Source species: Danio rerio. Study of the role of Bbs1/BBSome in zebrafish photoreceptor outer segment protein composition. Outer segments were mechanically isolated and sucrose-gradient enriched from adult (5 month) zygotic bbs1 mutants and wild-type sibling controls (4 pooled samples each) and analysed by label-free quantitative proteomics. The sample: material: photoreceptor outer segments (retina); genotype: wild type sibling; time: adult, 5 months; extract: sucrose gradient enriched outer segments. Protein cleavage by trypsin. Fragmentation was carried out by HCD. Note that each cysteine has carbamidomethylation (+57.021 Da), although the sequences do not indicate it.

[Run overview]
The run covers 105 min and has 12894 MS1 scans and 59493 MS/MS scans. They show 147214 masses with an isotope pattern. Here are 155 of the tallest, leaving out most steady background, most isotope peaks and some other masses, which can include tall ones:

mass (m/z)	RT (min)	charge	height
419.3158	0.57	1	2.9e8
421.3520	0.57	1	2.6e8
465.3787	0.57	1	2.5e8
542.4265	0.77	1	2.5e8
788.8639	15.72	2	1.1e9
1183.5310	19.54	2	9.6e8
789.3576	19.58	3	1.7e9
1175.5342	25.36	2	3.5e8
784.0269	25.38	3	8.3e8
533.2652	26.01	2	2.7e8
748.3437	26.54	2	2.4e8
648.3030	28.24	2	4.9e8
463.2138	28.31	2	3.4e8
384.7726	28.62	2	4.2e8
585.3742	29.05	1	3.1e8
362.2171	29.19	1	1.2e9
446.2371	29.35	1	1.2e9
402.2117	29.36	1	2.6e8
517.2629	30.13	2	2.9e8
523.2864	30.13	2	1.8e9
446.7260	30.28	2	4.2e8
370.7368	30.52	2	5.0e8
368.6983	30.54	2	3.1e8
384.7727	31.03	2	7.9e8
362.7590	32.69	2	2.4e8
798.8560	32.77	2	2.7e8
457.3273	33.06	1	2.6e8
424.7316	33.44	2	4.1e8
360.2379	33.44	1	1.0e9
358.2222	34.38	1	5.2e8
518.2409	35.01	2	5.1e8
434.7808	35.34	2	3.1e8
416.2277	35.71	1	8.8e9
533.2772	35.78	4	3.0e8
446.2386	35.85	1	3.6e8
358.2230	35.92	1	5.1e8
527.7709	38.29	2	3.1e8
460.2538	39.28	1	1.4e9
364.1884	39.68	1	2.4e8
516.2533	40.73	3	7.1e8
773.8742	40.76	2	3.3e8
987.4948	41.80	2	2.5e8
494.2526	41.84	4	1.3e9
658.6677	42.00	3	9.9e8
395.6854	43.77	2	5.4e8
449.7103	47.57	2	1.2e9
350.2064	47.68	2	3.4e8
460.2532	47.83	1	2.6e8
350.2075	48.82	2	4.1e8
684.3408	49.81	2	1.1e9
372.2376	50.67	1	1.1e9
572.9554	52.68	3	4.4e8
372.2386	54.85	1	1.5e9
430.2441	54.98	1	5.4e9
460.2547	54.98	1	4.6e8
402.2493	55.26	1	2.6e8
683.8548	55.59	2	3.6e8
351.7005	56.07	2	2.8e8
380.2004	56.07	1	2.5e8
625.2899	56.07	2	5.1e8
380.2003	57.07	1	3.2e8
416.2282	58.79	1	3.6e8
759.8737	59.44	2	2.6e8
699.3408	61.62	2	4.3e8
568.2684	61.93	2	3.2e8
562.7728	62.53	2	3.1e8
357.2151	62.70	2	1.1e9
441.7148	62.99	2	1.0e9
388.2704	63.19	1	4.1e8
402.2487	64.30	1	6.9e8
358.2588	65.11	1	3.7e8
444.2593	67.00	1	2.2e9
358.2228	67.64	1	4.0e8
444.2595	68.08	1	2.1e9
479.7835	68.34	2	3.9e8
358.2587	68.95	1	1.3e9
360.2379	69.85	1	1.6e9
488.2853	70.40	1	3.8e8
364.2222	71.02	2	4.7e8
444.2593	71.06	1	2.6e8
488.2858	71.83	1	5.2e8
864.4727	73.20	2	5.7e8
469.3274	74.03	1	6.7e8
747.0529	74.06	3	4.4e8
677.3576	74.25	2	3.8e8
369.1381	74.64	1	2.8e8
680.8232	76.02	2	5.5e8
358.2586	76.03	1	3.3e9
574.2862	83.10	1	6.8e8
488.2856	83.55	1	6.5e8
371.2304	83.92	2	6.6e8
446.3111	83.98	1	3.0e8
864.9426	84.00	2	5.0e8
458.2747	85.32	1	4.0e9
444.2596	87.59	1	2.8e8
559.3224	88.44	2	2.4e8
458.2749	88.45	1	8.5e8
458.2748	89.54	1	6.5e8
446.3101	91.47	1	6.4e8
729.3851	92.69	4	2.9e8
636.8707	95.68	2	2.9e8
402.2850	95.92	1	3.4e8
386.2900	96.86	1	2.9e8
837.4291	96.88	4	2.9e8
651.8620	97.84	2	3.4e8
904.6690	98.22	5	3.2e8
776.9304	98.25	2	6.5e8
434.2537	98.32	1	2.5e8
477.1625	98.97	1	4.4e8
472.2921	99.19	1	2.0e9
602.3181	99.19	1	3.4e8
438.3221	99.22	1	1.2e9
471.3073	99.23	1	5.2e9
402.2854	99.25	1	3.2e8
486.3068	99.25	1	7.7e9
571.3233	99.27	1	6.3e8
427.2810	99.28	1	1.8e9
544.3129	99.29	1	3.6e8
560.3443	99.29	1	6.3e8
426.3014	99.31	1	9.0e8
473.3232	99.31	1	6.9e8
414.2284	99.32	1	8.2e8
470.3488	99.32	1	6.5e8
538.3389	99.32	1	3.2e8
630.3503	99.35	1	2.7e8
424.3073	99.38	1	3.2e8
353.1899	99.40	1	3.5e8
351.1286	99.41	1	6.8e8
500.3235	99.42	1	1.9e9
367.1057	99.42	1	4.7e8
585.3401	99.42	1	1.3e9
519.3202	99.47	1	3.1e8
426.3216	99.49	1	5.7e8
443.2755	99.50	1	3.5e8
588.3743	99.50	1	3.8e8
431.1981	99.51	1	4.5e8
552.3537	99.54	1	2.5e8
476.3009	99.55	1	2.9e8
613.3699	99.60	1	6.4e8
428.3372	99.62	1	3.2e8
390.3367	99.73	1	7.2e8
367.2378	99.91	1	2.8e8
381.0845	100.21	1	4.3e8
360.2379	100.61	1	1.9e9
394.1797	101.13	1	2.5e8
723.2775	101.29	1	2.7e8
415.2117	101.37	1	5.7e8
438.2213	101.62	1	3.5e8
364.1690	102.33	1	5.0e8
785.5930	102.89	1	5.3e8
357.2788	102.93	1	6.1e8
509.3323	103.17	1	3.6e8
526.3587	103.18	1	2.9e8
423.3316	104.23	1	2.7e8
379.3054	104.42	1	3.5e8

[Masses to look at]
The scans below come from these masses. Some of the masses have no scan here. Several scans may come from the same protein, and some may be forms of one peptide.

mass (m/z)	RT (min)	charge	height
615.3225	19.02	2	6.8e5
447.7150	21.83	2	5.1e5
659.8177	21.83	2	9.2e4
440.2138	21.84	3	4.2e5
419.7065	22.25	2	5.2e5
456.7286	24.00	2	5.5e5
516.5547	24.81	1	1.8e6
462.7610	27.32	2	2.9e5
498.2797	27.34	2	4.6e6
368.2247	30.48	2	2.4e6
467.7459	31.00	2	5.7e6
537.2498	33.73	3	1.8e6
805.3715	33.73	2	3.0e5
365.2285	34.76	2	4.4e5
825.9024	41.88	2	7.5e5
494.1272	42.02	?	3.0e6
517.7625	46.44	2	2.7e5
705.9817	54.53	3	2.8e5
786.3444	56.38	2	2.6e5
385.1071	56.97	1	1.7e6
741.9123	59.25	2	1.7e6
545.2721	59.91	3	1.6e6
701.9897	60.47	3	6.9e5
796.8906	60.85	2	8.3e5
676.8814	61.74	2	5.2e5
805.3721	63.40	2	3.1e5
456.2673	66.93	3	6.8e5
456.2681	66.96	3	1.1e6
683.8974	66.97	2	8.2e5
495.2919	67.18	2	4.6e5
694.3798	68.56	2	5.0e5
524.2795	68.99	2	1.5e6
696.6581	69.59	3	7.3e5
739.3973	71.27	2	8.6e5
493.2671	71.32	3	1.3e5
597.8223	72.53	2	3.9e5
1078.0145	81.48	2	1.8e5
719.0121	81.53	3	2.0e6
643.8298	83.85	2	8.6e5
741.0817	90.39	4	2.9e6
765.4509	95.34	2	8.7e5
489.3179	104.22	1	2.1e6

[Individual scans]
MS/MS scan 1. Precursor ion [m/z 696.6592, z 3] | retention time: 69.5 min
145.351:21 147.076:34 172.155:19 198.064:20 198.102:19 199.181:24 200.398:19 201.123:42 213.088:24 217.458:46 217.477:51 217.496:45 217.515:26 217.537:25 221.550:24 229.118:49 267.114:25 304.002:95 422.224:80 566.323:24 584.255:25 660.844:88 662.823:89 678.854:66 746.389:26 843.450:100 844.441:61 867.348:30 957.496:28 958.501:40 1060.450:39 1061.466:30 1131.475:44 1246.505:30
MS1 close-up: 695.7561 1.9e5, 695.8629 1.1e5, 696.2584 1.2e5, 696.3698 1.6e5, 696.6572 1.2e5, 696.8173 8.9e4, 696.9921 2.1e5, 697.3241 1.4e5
Best match: VETMHDFEAANPDELELK, 90%
From: Amphiphysin isoform X1 (amph, A0A8M3AXC2)
Ion assignments: 746.389 y6; 843.450 y7; 422.224 y7++; 957.496 y8; 229.118 b2; 1060.450 b9; 1131.475 b10; 201.123 a2; 584.255 int PDELE

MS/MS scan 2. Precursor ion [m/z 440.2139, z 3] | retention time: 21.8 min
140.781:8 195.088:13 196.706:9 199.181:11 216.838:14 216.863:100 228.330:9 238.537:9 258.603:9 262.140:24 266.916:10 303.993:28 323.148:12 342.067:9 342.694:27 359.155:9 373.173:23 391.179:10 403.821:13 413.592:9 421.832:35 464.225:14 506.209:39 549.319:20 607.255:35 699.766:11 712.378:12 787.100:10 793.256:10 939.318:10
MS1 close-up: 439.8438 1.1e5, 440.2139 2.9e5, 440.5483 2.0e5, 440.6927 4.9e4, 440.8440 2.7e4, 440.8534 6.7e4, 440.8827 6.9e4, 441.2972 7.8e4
Best match: IIHGAGYTDEDK, 90%
From: Guanine nucleotide-binding protein subunit alpha-11b isoform X1 (gna11b, A0AC58GRK9)
Ion assignments: 262.140 y2; 391.179 y3; 506.209 y4; 607.255 y5; 549.319 b6; 712.378 b7; 373.173 y3-H2O; 199.181 a2; 323.148 int HGAG

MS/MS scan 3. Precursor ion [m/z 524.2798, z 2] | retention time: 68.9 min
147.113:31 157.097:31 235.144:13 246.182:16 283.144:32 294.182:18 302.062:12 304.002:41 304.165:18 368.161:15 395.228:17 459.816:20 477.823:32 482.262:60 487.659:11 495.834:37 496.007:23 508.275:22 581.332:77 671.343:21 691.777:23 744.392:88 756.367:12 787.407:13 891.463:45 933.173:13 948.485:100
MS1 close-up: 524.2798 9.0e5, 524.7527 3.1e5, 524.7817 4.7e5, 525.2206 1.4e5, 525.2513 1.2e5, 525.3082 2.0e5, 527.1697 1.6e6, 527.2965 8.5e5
Best match: VGFYVSTFK, 99%
From: Amphiphysin isoform X1 (amph, A0A8M3AXC2)
Ion assignments: 147.113 y1; 294.182 y2; 395.228 y3; 482.262 y4; 581.332 y5; 744.392 y6; 891.463 y7; 948.485 y8; 157.097 b2; 304.165 b3; 368.161 int GFY

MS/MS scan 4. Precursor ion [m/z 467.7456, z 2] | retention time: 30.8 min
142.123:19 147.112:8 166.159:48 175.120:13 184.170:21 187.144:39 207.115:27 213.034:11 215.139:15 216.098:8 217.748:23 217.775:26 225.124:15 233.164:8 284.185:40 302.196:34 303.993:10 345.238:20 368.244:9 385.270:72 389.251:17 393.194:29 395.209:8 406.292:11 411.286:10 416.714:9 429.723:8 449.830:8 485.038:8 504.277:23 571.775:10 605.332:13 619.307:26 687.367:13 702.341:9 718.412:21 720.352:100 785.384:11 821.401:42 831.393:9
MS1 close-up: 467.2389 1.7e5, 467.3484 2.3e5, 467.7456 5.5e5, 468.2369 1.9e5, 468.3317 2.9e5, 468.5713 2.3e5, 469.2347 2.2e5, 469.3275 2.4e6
Best match: LTTDDLTR, 99%
From: Ubiquinol-cytochrome c reductase core protein 2a (uqcrc2a, F1QJE0)
Ion assignments: 175.120 y1; 389.251 y3; 504.277 y4; 619.307 y5; 720.352 y6; 821.401 y7; 215.139 b2; 702.341 y6-H2O; 187.144 a2

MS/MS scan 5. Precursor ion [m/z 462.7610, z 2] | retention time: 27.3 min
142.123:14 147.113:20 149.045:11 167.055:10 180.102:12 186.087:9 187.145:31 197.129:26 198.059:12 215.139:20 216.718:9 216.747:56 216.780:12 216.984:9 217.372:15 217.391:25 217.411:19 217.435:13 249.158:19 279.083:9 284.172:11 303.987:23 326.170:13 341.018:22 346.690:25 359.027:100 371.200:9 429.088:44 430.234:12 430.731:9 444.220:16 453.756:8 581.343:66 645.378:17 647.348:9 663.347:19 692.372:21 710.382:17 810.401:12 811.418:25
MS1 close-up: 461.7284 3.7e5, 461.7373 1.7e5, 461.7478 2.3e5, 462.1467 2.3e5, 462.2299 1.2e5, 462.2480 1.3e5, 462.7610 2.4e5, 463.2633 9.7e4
Best match: LTEPLSHK, 99%
From: Ubiquinol-cytochrome c reductase core protein 2a (uqcrc2a, F1QJE0)
Ion assignments: 147.113 y1; 284.172 y2; 371.200 y3; 581.343 y5; 710.382 y6; 215.139 b2; 692.372 y6-H2O; 346.690 y6-H2O++; 197.129 b2-H2O; 326.170 b3-H2O; 187.145 a2; 453.756 precursor-H2O++

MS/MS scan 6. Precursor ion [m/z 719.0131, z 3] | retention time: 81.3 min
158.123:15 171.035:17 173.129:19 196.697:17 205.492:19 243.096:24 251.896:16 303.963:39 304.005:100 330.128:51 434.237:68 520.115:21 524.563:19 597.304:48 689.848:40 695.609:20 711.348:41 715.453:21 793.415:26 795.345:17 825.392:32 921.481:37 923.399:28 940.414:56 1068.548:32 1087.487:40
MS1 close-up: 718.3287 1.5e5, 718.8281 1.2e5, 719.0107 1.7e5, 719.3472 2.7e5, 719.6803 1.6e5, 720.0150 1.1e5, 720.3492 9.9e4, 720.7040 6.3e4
Best match: ISVDHLQQFFDNNYTSAR, 90%
From: Ubiquinol-cytochrome c reductase core protein 2a (uqcrc2a, F1QJE0)
Ion assignments: 434.237 y4; 597.304 y5; 711.348 y6; 825.392 y7; 940.414 y8; 1087.487 y9; 793.415 b7; 921.481 b8; 1068.548 b9; 923.399 y8-NH3; 173.129 a2

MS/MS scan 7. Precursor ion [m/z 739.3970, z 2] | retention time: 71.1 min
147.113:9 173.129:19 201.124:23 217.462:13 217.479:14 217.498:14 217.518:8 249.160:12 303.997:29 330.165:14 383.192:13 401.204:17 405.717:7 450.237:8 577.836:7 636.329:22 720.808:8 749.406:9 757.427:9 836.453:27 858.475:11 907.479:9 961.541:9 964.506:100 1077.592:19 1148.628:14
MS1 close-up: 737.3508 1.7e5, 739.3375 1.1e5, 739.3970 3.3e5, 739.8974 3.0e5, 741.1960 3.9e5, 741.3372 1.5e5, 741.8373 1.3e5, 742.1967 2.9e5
Best match: SLEALGASLSVTSSR, 99%
From: Ubiquinol-cytochrome c reductase core protein 2a (uqcrc2a, F1QJE0)
Ion assignments: 450.237 y4; 636.329 y6; 749.406 y7; 836.453 y8; 907.479 y9; 964.506 y10; 1077.592 y11; 1148.628 y12; 201.124 b2; 330.165 b3; 401.204 b4; 383.192 b4-H2O; 173.129 a2

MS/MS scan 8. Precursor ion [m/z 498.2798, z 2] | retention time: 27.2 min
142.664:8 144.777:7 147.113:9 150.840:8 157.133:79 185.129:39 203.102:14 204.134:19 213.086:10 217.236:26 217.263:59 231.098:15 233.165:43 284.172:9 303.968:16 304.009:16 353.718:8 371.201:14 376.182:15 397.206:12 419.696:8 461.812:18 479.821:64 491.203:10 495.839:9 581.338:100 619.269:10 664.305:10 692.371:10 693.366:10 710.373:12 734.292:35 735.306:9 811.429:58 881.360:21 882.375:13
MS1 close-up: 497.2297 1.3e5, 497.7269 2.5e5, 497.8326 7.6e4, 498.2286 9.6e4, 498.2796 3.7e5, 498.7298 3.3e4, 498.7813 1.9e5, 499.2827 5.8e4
Relative to scan 5, this peptide measures about 71.04 Da heavier. The two peak together, so the shorter may have broken off the longer in the ion source. Recurring here: that scan's y1, y2, y3, y5 and y6.
Best match: ALTEPLSHK, 99%
From: Ubiquinol-cytochrome c reductase core protein 2a (uqcrc2a, F1QJE0)
Ion assignments: 147.113 y1; 284.172 y2; 371.201 y3; 581.338 y5; 710.373 y6; 811.429 y7; 185.129 b2; 692.371 y6-H2O; 693.366 y6-NH3; 397.206 b4-H2O; 157.133 a2; 203.102 int TE-CO; 213.086 int TE-H2O; 231.098 int TE

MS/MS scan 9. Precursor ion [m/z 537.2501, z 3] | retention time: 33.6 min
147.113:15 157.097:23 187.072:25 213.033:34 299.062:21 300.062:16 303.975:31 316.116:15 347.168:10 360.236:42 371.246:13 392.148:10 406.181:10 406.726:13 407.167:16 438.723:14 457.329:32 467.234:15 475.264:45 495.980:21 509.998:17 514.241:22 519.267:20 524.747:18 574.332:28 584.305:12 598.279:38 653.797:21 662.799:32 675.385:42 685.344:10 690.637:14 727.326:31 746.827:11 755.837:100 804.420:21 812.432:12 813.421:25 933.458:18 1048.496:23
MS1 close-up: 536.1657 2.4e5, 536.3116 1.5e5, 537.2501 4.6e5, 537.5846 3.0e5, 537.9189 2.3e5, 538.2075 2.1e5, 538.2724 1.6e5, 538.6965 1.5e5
Best match: VGEEFDEETVDGRK, 99%
From: Cellular retinoic acid-binding protein (crabp1a, Q7T0F4)
Ion assignments: 147.113 y1; 360.236 y3; 475.264 y4; 574.332 y5; 675.385 y6; 804.420 y7; 933.458 y8; 467.234 y8++; 1048.496 y9; 524.747 y9++; 598.279 y10++; 662.799 y11++; 727.326 y12++; 755.837 y13++; 157.097 b2; 653.797 y11-H2O++; 746.827 y13-H2O++; 187.072 int GE; 316.116 int GEE; 392.148 int EFD

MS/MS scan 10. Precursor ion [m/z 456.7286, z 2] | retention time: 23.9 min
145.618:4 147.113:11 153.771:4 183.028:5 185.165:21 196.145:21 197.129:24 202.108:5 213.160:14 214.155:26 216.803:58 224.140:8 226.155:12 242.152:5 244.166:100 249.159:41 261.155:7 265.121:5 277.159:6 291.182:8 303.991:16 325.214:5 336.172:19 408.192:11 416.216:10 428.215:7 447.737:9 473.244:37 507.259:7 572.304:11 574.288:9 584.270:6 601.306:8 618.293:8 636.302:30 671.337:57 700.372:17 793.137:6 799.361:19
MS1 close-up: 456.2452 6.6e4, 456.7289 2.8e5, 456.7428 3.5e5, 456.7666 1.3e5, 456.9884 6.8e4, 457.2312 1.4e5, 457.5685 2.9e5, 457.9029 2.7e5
Best match: LYEVM(+15.99)NK, 99%
From: Amphiphysin isoform X1 (amph, A0A8M3AXC2)
Ion assignments: 147.113 y1; 261.155 y2; 408.192 y3; 507.259 y4; 636.302 y5; 799.361 y6; 277.159 b2; 572.304 y5-CH4SO; 618.293 y5-H2O; 249.159 a2

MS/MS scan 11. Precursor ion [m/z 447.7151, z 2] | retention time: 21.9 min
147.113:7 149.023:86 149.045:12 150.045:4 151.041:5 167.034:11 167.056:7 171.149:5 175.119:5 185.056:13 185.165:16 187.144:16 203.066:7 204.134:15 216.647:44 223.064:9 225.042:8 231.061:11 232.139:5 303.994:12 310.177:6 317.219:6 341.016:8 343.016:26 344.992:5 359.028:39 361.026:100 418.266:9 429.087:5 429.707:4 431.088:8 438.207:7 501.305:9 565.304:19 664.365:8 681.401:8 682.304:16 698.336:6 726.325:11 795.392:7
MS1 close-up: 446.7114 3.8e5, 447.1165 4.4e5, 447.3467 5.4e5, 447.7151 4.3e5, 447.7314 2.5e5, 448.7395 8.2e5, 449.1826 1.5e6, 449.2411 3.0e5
Best match: DDVM(+15.99)TIGK, 90%
From: Amphiphysin isoform X1 (amph, A0A8M3AXC2)
Ion assignments: 147.113 y1; 204.134 y2; 317.219 y3; 418.266 y4; 565.304 y5; 664.365 y6; 231.061 b2; 501.305 y5-CH4SO; 203.066 a2

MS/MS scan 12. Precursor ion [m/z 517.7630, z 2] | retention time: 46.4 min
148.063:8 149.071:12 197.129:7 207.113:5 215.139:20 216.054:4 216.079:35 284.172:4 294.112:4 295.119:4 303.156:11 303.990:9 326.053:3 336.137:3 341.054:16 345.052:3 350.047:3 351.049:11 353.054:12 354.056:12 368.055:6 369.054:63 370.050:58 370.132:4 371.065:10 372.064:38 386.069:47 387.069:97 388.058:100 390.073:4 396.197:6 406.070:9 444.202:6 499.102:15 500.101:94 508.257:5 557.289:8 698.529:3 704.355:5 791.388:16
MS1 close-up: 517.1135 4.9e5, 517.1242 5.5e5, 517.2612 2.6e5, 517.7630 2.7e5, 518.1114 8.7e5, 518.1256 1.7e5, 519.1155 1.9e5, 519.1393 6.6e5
Best match: EISFLCHK with an M+1 precursor, 90%
From: Amphiphysin isoform X1 (amph, A0A8M3AXC2)
Ion assignments: 284.172 y2; 444.202 y3; 557.289 y4; 704.355 y5; 791.388 y6; 396.197 y6++; 215.139 a2; 508.257 precursor-H2O++

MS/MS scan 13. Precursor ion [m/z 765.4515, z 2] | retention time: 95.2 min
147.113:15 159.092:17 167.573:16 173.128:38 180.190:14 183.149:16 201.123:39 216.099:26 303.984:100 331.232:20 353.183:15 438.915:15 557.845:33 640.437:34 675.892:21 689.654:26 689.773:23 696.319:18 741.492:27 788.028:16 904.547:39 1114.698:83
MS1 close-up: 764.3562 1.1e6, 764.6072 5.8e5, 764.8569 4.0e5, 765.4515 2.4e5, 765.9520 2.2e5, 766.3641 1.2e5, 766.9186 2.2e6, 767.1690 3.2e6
Best match: SLTNPLYTPIVALK, 99%
From: Retinol dehydrogenase (rdh8b, F1QT23)
Ion assignments: 147.113 y1; 331.232 y3; 640.437 y6; 741.492 y7; 904.547 y8; 1114.698 y10; 557.845 y10++; 201.123 b2; 173.128 a2; 216.099 int TN

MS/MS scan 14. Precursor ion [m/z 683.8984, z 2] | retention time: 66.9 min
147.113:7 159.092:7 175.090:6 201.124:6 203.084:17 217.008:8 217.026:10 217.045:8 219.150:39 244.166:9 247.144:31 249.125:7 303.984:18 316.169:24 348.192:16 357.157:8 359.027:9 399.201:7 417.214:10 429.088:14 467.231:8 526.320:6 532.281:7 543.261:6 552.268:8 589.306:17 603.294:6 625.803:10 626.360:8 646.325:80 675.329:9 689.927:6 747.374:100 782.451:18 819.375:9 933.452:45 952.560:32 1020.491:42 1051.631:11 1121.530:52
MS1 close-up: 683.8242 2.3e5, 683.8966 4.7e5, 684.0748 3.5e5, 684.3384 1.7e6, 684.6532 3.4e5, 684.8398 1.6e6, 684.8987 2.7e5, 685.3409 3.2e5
Best match: MALVGLGVSHAALK, 90%
From: Ubiquinol-cytochrome c reductase core protein 2a (uqcrc2a, F1QJE0)
Ion assignments: 147.113 y1; 626.360 y6; 782.451 y8; 952.560 y10; 1051.631 y11; 526.320 y11++; 203.084 b2; 316.169 b3; 175.090 a2
Apparently also in the isolation window: VFTSWTGGGAAASR, 2+, precursor 684.34. Ions: 247.144 b2; 348.192 b3; 532.281 y6; 589.306 y7; 646.325 y8; 747.374 y9; 933.452 y10; 1020.491 y11; 1121.530 y12

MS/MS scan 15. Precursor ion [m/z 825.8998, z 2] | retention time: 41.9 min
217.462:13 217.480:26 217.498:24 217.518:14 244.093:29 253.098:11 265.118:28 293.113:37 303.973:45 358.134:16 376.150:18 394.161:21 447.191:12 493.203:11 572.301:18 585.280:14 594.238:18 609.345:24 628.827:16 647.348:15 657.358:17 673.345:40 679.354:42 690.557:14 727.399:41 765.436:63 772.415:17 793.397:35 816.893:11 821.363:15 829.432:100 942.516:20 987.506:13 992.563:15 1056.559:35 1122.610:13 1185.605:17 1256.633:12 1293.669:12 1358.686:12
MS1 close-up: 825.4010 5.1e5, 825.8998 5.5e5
Best match: YETAENLGVTHM(+15.99)LR with an M+1 precursor, 99%
From: Ubiquinol-cytochrome c reductase core protein 2a (uqcrc2a, F1QJE0)
Ion assignments: 572.301 y4; 673.345 y5; 772.415 y6; 829.432 y7; 942.516 y8; 1056.559 y9; 1185.605 y10; 1256.633 y11; 628.827 y11++; 679.354 y12++; 293.113 b2; 394.161 b3; 594.238 b5; 821.363 b7; 609.345 y5-CH4SO; 765.436 y7-CH4SO; 992.563 y9-CH4SO; 647.348 y12-CH4SO++; 376.150 b3-H2O; 447.191 b4-H2O; 265.118 a2; 793.397 precursor-CH4SO++; 816.893 precursor-NH3++; 244.093 int EN

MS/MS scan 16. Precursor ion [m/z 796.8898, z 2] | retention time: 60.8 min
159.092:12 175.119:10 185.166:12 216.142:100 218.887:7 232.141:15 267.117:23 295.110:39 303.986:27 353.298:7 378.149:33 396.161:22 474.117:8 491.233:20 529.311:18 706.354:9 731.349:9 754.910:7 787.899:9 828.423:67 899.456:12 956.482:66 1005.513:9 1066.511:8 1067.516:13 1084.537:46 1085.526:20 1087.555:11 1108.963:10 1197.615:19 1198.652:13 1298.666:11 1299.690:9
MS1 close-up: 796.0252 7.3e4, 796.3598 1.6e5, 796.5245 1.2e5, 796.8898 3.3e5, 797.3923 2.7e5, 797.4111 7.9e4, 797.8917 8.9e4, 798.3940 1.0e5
Best match: M(+15.99)FTIQGAPSDSGPLR, 99%
From: Amphiphysin isoform X1 (amph, A0A8M3AXC2)
Ion assignments: 175.119 y1; 529.311 y5; 828.423 y8; 899.456 y9; 956.482 y10; 1084.537 y11; 1197.615 y12; 1298.666 y13; 295.110 b2; 396.161 b3; 1066.511 y11-H2O; 1067.516 y11-NH3; 378.149 b3-H2O; 491.233 b4-H2O; 267.117 a2

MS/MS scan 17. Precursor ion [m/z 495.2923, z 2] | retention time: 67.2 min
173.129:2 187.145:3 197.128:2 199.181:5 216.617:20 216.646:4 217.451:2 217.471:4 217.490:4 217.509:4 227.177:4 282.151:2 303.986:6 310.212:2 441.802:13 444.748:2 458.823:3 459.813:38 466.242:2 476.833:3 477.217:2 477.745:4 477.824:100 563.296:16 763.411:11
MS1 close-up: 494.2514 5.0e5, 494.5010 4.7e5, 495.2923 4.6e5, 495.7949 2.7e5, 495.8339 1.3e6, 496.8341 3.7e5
Best match: ILTVPFSGR, 65%
From: Lectin, galactoside-binding-like b isoform X1 (lgalslb, A0AC58H0J1), if the peptide is right
Ion assignments: 466.242 y4; 563.296 y5; 282.151 y5++; 763.411 y7; 227.177 b2; 310.212 b3-H2O; 199.181 a2

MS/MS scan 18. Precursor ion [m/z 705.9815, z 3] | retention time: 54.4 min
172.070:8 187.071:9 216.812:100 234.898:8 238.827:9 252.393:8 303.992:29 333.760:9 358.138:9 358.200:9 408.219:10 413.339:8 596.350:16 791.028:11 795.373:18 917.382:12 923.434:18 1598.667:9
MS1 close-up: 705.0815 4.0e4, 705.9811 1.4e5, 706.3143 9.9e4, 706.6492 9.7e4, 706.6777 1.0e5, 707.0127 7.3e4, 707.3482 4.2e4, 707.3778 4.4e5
Best match: ADETKDEQFEQCVQNFK, 90%
From: Amphiphysin isoform X1 (amph, A0A8M3AXC2)
Ion assignments: 408.219 y3; 795.373 y6; 923.434 y7; 187.071 b2; 917.382 b8

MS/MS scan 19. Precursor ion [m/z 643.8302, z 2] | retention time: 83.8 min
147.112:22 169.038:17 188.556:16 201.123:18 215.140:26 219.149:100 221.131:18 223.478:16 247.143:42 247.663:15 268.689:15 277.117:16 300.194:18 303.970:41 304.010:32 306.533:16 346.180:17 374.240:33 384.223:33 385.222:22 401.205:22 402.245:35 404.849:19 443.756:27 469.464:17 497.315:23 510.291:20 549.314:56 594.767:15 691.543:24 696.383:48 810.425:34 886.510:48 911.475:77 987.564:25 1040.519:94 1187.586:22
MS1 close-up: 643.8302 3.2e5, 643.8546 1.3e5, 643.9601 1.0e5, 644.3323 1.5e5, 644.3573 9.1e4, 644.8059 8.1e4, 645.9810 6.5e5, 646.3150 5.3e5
Best match: VFETNFFGAVR, 99%
From: Retinol dehydrogenase (rdh8b, F1QT23)
Ion assignments: 402.245 y4; 549.314 y5; 696.383 y6; 810.425 y7; 911.475 y8; 1040.519 y9; 1187.586 y10; 247.143 b2; 385.222 y4-NH3; 219.149 a2; 277.117 int FE

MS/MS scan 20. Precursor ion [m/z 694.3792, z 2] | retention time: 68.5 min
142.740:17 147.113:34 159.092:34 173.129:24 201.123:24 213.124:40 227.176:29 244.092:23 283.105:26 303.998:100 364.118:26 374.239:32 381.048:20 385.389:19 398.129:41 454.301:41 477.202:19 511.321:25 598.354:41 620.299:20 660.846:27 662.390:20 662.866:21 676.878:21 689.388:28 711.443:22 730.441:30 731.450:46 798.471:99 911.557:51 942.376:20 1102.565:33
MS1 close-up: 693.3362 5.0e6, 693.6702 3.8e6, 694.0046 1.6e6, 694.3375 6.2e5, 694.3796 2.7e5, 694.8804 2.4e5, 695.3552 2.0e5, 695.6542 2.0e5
Best match: LSEM(+15.99)LSLSGPPLK, 99%
From: Cytosol aminopeptidase (lap3, A2BIC6)
Ion assignments: 147.113 y1; 454.301 y4; 511.321 y5; 598.354 y6; 711.443 y7; 798.471 y8; 911.557 y9; 201.123 b2; 477.202 b4; 173.129 a2; 364.118 int SEM(+15.99)

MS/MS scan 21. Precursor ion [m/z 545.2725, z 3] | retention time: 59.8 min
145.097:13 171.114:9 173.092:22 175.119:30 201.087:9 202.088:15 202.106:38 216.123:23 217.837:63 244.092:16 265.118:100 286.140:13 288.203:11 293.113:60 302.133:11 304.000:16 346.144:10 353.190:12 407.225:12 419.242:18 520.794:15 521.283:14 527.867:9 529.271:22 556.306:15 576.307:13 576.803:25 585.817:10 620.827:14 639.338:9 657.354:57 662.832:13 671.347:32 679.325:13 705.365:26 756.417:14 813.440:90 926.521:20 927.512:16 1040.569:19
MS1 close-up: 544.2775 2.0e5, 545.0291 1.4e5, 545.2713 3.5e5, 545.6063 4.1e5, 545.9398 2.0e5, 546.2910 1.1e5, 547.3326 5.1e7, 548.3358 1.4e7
Best match: YETAENLGVTHMLR, 99%
From: Ubiquinol-cytochrome c reductase core protein 2a (uqcrc2a, F1QJE0)
Ion assignments: 175.119 y1; 288.203 y2; 419.242 y3; 556.306 y4; 657.354 y5; 756.417 y6; 813.440 y7; 407.225 y7++; 926.521 y8; 1040.569 y9; 520.794 y9++; 620.827 y11++; 671.347 y12++; 293.113 b2; 639.338 y5-H2O; 576.307 y10-H2O++; 576.803 y10-NH3++; 662.832 y12-NH3++; 265.118 a2; 145.097 int TA-CO; 171.114 int LG; 173.092 int TA; 201.087 int AE; 244.092 int EN; 302.133 int ETA

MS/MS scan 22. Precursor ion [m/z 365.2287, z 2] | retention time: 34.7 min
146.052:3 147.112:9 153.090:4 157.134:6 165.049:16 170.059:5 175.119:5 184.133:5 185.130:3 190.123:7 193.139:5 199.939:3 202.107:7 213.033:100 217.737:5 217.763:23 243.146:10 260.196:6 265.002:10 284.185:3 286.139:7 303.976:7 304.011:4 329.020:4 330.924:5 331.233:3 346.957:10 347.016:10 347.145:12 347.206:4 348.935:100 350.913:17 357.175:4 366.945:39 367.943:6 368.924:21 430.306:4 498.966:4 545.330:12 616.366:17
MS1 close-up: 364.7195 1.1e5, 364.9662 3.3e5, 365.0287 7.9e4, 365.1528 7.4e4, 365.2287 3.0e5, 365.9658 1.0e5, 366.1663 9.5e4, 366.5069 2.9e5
Best match: LADLLGK, 35%; LADVALK, 30%
More than one sequence is compatible with the scan.
Ion assignments (top candidate): 147.112 y1; 430.306 y4; 545.330 y5; 616.366 y6; 185.130 b2; 157.134 a2

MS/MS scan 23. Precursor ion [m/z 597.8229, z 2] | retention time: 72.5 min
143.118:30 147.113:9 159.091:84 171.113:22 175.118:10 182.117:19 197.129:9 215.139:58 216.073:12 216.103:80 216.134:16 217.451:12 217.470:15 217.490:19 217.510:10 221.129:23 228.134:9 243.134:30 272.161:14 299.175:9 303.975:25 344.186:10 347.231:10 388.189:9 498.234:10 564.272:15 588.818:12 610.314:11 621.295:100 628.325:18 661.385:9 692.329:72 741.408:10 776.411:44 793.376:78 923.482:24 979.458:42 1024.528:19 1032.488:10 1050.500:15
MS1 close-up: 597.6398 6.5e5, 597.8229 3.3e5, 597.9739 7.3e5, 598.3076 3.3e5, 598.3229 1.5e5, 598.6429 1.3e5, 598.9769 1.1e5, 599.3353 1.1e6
Best match: GITFDSGGISLK, 99%
From: Cytosol aminopeptidase (lap3, A2BIC6)
Ion assignments: 147.113 y1; 347.231 y3; 661.385 y7; 776.411 y8; 923.482 y9; 1024.528 y10; 171.113 b2; 272.161 b3; 621.295 b6; 143.118 a2; 588.818 precursor-H2O++; 228.134 int GGI

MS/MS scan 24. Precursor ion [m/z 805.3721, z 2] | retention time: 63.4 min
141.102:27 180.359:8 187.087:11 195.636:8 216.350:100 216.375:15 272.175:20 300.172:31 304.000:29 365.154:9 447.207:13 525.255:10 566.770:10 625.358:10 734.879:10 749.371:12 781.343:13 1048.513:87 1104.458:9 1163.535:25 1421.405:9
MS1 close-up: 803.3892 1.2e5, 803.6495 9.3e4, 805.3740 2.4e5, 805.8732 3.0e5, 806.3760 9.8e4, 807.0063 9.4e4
Best match: LWM(+15.99)DPGIQEAYDR, 75%
From: a variant or close relative of Guanine nucleotide-binding protein subunit alpha-11b isoform X1 (gna11b, A0AC58GRK9), if the peptide is right
Ion assignments: 781.343 y6; 1048.513 y9; 1163.535 y10; 300.172 b2; 447.207 b3; 272.175 a2

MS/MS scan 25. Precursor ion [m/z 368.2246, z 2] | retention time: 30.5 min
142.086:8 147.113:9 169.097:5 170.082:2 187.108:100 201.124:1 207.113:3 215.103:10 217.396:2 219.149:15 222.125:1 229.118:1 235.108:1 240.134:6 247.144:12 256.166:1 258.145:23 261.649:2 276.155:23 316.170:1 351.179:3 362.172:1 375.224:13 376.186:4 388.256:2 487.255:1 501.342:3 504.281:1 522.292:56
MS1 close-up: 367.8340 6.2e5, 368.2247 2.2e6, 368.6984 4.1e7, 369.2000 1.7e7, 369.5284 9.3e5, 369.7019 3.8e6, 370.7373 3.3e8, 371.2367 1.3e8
Best match: AYIAAVK, 60%; YAIGAIK, 30%
More than one sequence is compatible with the scan.
From: Amphiphysin isoform X1 (amph, A0A8M3AXC2), if the peptide is right
Ion assignments (top candidate): 147.113 y1; 388.256 y4; 501.342 y5; 235.108 b2; 207.113 a2

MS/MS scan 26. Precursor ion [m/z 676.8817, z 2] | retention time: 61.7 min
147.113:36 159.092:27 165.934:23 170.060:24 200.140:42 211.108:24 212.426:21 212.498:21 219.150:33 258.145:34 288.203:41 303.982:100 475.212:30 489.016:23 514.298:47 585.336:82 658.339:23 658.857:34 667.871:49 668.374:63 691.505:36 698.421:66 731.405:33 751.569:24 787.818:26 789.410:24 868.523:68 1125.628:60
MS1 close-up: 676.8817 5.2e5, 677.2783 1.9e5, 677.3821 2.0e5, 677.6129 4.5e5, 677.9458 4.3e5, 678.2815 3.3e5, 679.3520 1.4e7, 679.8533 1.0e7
Best match: QVQEGLIAPEIR, 99%
From: Electrogenic sodium bicarbonate cotransporter 4 isoform X1 (slc4a5b, A0AC58GNP0)
Ion assignments: 288.203 y2; 514.298 y4; 585.336 y5; 698.421 y6; 868.523 y8; 1125.628 y10; 211.108 b2-NH3; 200.140 a2; 667.871 precursor-H2O++; 668.374 precursor-H2O++ M+1

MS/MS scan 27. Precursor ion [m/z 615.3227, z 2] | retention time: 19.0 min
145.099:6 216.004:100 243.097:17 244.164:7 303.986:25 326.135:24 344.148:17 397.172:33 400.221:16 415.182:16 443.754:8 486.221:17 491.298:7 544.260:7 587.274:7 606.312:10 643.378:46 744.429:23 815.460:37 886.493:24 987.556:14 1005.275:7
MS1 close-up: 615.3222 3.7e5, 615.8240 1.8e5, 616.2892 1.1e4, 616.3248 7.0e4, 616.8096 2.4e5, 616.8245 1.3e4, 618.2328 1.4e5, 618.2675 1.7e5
Best match: (+42.01)-AETAATPSSKPK, 99%
From: H1.0 linker histone (h1-0, Q6NYV3)
Ion assignments: 244.164 y2; 643.378 y6; 744.429 y7; 815.460 y8; 886.493 y9; 443.754 y9++; 987.556 y10; 243.097 b2; 344.148 b3; 415.182 b4; 486.221 b5; 587.274 b6; 326.135 b3-H2O; 397.172 b4-H2O; 606.312 precursor-H2O++; 400.221 int PSSK

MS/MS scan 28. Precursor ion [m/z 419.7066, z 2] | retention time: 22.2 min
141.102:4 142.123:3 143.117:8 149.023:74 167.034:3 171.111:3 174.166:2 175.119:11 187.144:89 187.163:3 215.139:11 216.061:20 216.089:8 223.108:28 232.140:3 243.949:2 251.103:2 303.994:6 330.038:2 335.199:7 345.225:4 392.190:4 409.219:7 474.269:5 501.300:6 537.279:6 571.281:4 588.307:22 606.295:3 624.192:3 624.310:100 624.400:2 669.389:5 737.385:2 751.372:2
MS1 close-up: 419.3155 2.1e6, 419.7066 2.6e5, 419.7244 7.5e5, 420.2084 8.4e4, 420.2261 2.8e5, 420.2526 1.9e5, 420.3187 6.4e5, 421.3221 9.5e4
Best match: SYNEIGR, 99%
From: Electrogenic sodium bicarbonate cotransporter 4 isoform X1 (slc4a5b, A0AC58GNP0)
Ion assignments: 175.119 y1; 232.140 y2; 345.225 y3; 474.269 y4; 588.307 y5; 751.372 y6; 251.103 b2; 571.281 y5-NH3; 223.108 a2

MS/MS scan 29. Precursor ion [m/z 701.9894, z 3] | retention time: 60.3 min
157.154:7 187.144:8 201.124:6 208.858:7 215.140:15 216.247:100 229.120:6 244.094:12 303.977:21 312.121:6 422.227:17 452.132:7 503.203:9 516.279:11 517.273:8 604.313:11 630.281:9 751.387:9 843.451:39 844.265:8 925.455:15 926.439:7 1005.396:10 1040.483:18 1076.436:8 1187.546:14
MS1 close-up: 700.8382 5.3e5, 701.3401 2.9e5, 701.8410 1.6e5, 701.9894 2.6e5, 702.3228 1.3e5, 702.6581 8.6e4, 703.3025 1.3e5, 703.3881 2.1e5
Against scan 1, the neutral mass is about 15.99 Da heavier. Recurring here: that scan's b2, y7 and y7++. Shifted by that mass: that scan's b9 to 1076.436.
Best match: VETM(+15.99)HDFEAANPDELELK, 60%
From: Amphiphysin isoform X1 (amph, A0A8M3AXC2), if the peptide is right
Ion assignments: 843.451 y7; 422.227 y7++; 229.120 b2; 1005.396 b8; 503.203 b8++; 1076.436 b9; 201.124 a2

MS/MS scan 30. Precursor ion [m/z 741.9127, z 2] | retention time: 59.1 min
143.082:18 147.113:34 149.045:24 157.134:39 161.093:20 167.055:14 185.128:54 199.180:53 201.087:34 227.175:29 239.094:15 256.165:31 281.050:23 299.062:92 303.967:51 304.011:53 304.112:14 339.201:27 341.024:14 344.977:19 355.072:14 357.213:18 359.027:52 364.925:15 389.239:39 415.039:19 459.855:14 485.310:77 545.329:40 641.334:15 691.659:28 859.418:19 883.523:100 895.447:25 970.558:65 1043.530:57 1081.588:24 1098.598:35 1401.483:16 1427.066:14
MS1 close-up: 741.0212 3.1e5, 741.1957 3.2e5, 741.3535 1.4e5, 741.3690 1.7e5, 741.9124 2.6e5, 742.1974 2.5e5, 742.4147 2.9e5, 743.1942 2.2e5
Best match: ALAEQSPQIGVLEK, 99%
From: Ubiquinol-cytochrome c reductase core protein 2a (uqcrc2a, F1QJE0)
Ion assignments: 147.113 y1; 389.239 y3; 545.329 y5; 883.523 y8; 970.558 y9; 185.128 b2; 256.165 b3; 1081.588 y10-NH3; 641.334 y12-NH3++; 157.134 a2; 339.201 int PQI

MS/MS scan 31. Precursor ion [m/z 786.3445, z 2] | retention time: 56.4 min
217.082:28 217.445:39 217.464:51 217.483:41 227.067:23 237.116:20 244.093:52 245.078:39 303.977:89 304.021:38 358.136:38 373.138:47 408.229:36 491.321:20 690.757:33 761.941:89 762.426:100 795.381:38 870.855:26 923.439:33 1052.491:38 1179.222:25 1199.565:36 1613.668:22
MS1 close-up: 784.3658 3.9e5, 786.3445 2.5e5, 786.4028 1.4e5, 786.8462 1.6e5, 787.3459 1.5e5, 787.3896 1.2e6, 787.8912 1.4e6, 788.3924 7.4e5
Compared with scan 18, this peptide measures about 544.25 Da lighter. The peaks in common include scan 18's y3, y6 and y7. Shifted by that mass: scan 18's b8 to 373.138 (b3 here).
Best match: DEQFEQCVQNFK, 99%
From: Amphiphysin isoform X1 (amph, A0A8M3AXC2)
Ion assignments: 408.229 y3; 795.381 y6; 923.439 y7; 1052.491 y8; 1199.565 y9; 245.078 b2; 373.138 b3; 227.067 b2-H2O; 217.082 a2

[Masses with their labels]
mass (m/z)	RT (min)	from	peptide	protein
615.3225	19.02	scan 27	(+42.01)-AETAATPSSKPK	h1-0
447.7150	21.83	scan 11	DDVM(+15.99)TIGK	amph
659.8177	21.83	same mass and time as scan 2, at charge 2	IIHGAGYTDEDK	gna11b
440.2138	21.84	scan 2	IIHGAGYTDEDK	gna11b
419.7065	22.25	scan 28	SYNEIGR	slc4a5b
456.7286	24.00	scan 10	LYEVM(+15.99)NK	amph
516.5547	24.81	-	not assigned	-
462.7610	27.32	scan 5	LTEPLSHK	uqcrc2a
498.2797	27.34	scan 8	ALTEPLSHK	uqcrc2a
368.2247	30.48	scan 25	AYIAAVK (uncertain)	amph, if the peptide is right
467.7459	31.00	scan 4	LTTDDLTR	uqcrc2a
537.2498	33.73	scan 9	VGEEFDEETVDGRK	crabp1a
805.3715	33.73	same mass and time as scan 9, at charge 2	VGEEFDEETVDGRK	crabp1a
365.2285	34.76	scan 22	LADLLGK (only a guess)	-
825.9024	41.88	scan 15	YETAENLGVTHM(+15.99)LR with an M+1 precursor	uqcrc2a
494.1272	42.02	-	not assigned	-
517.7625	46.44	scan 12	EISFLCHK with an M+1 precursor	amph
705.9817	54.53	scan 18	ADETKDEQFEQCVQNFK	amph
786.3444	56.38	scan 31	DEQFEQCVQNFK	amph
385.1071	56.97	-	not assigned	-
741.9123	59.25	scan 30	ALAEQSPQIGVLEK	uqcrc2a
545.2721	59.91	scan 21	YETAENLGVTHMLR	uqcrc2a
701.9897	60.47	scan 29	VETM(+15.99)HDFEAANPDELELK (uncertain)	amph, if the peptide is right
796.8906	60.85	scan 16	M(+15.99)FTIQGAPSDSGPLR	amph
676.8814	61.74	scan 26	QVQEGLIAPEIR	slc4a5b
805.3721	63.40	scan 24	LWM(+15.99)DPGIQEAYDR (uncertain)	a variant or close relative of gna11b, if the peptide is right
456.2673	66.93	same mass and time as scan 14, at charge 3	MALVGLGVSHAALK	uqcrc2a
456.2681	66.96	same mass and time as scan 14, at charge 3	MALVGLGVSHAALK	uqcrc2a
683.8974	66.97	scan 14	MALVGLGVSHAALK	uqcrc2a
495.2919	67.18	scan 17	ILTVPFSGR (uncertain)	lgalslb, if the peptide is right
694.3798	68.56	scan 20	LSEM(+15.99)LSLSGPPLK	lap3
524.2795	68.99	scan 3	VGFYVSTFK	amph
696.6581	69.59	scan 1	VETMHDFEAANPDELELK	amph
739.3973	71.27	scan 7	SLEALGASLSVTSSR	uqcrc2a
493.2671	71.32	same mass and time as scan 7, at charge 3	SLEALGASLSVTSSR	uqcrc2a
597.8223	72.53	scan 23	GITFDSGGISLK	lap3
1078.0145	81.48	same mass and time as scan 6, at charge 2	ISVDHLQQFFDNNYTSAR	uqcrc2a
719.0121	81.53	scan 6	ISVDHLQQFFDNNYTSAR	uqcrc2a
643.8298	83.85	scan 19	VFETNFFGAVR	rdh8b
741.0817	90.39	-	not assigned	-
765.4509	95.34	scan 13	SLTNPLYTPIVALK	rdh8b
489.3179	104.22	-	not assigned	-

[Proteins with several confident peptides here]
- Scans 1, 3, 10, 11, 12, 16, 18 and 31: 8 peptides of Amphiphysin isoform X1 (amph, A0A8M3AXC2). These scans cover residues 31-47, 93-100, 199-207, 219-233, 242-256 and 1238-1255 of its 1305 residues. Scans 25 and 29 may belong here too.
- Scans 4, 5, 6, 7, 8, 14, 15, 21 and 30: 8 peptides of Ubiquinol-cytochrome c reductase core protein 2a (uqcrc2a, F1QJE0). These scans cover residues 25-33, 78-91, 109-123, 170-183, 207-238 and 373-380 of its 460 residues.
- Scans 13 and 19: 2 peptides of Retinol dehydrogenase (rdh8b, F1QT23). These scans cover residues 112-122 and 257-270 of its 317 residues.
- Scans 20 and 23: 2 peptides of Cytosol aminopeptidase (lap3, A2BIC6). These scans cover residues 65-77 and 281-292 of its 517 residues.
- Scans 26 and 28: 2 peptides of Electrogenic sodium bicarbonate cotransporter 4 isoform X1 (slc4a5b, A0AC58GNP0). These scans cover residues 188-199 and 351-357 of its 1126 residues.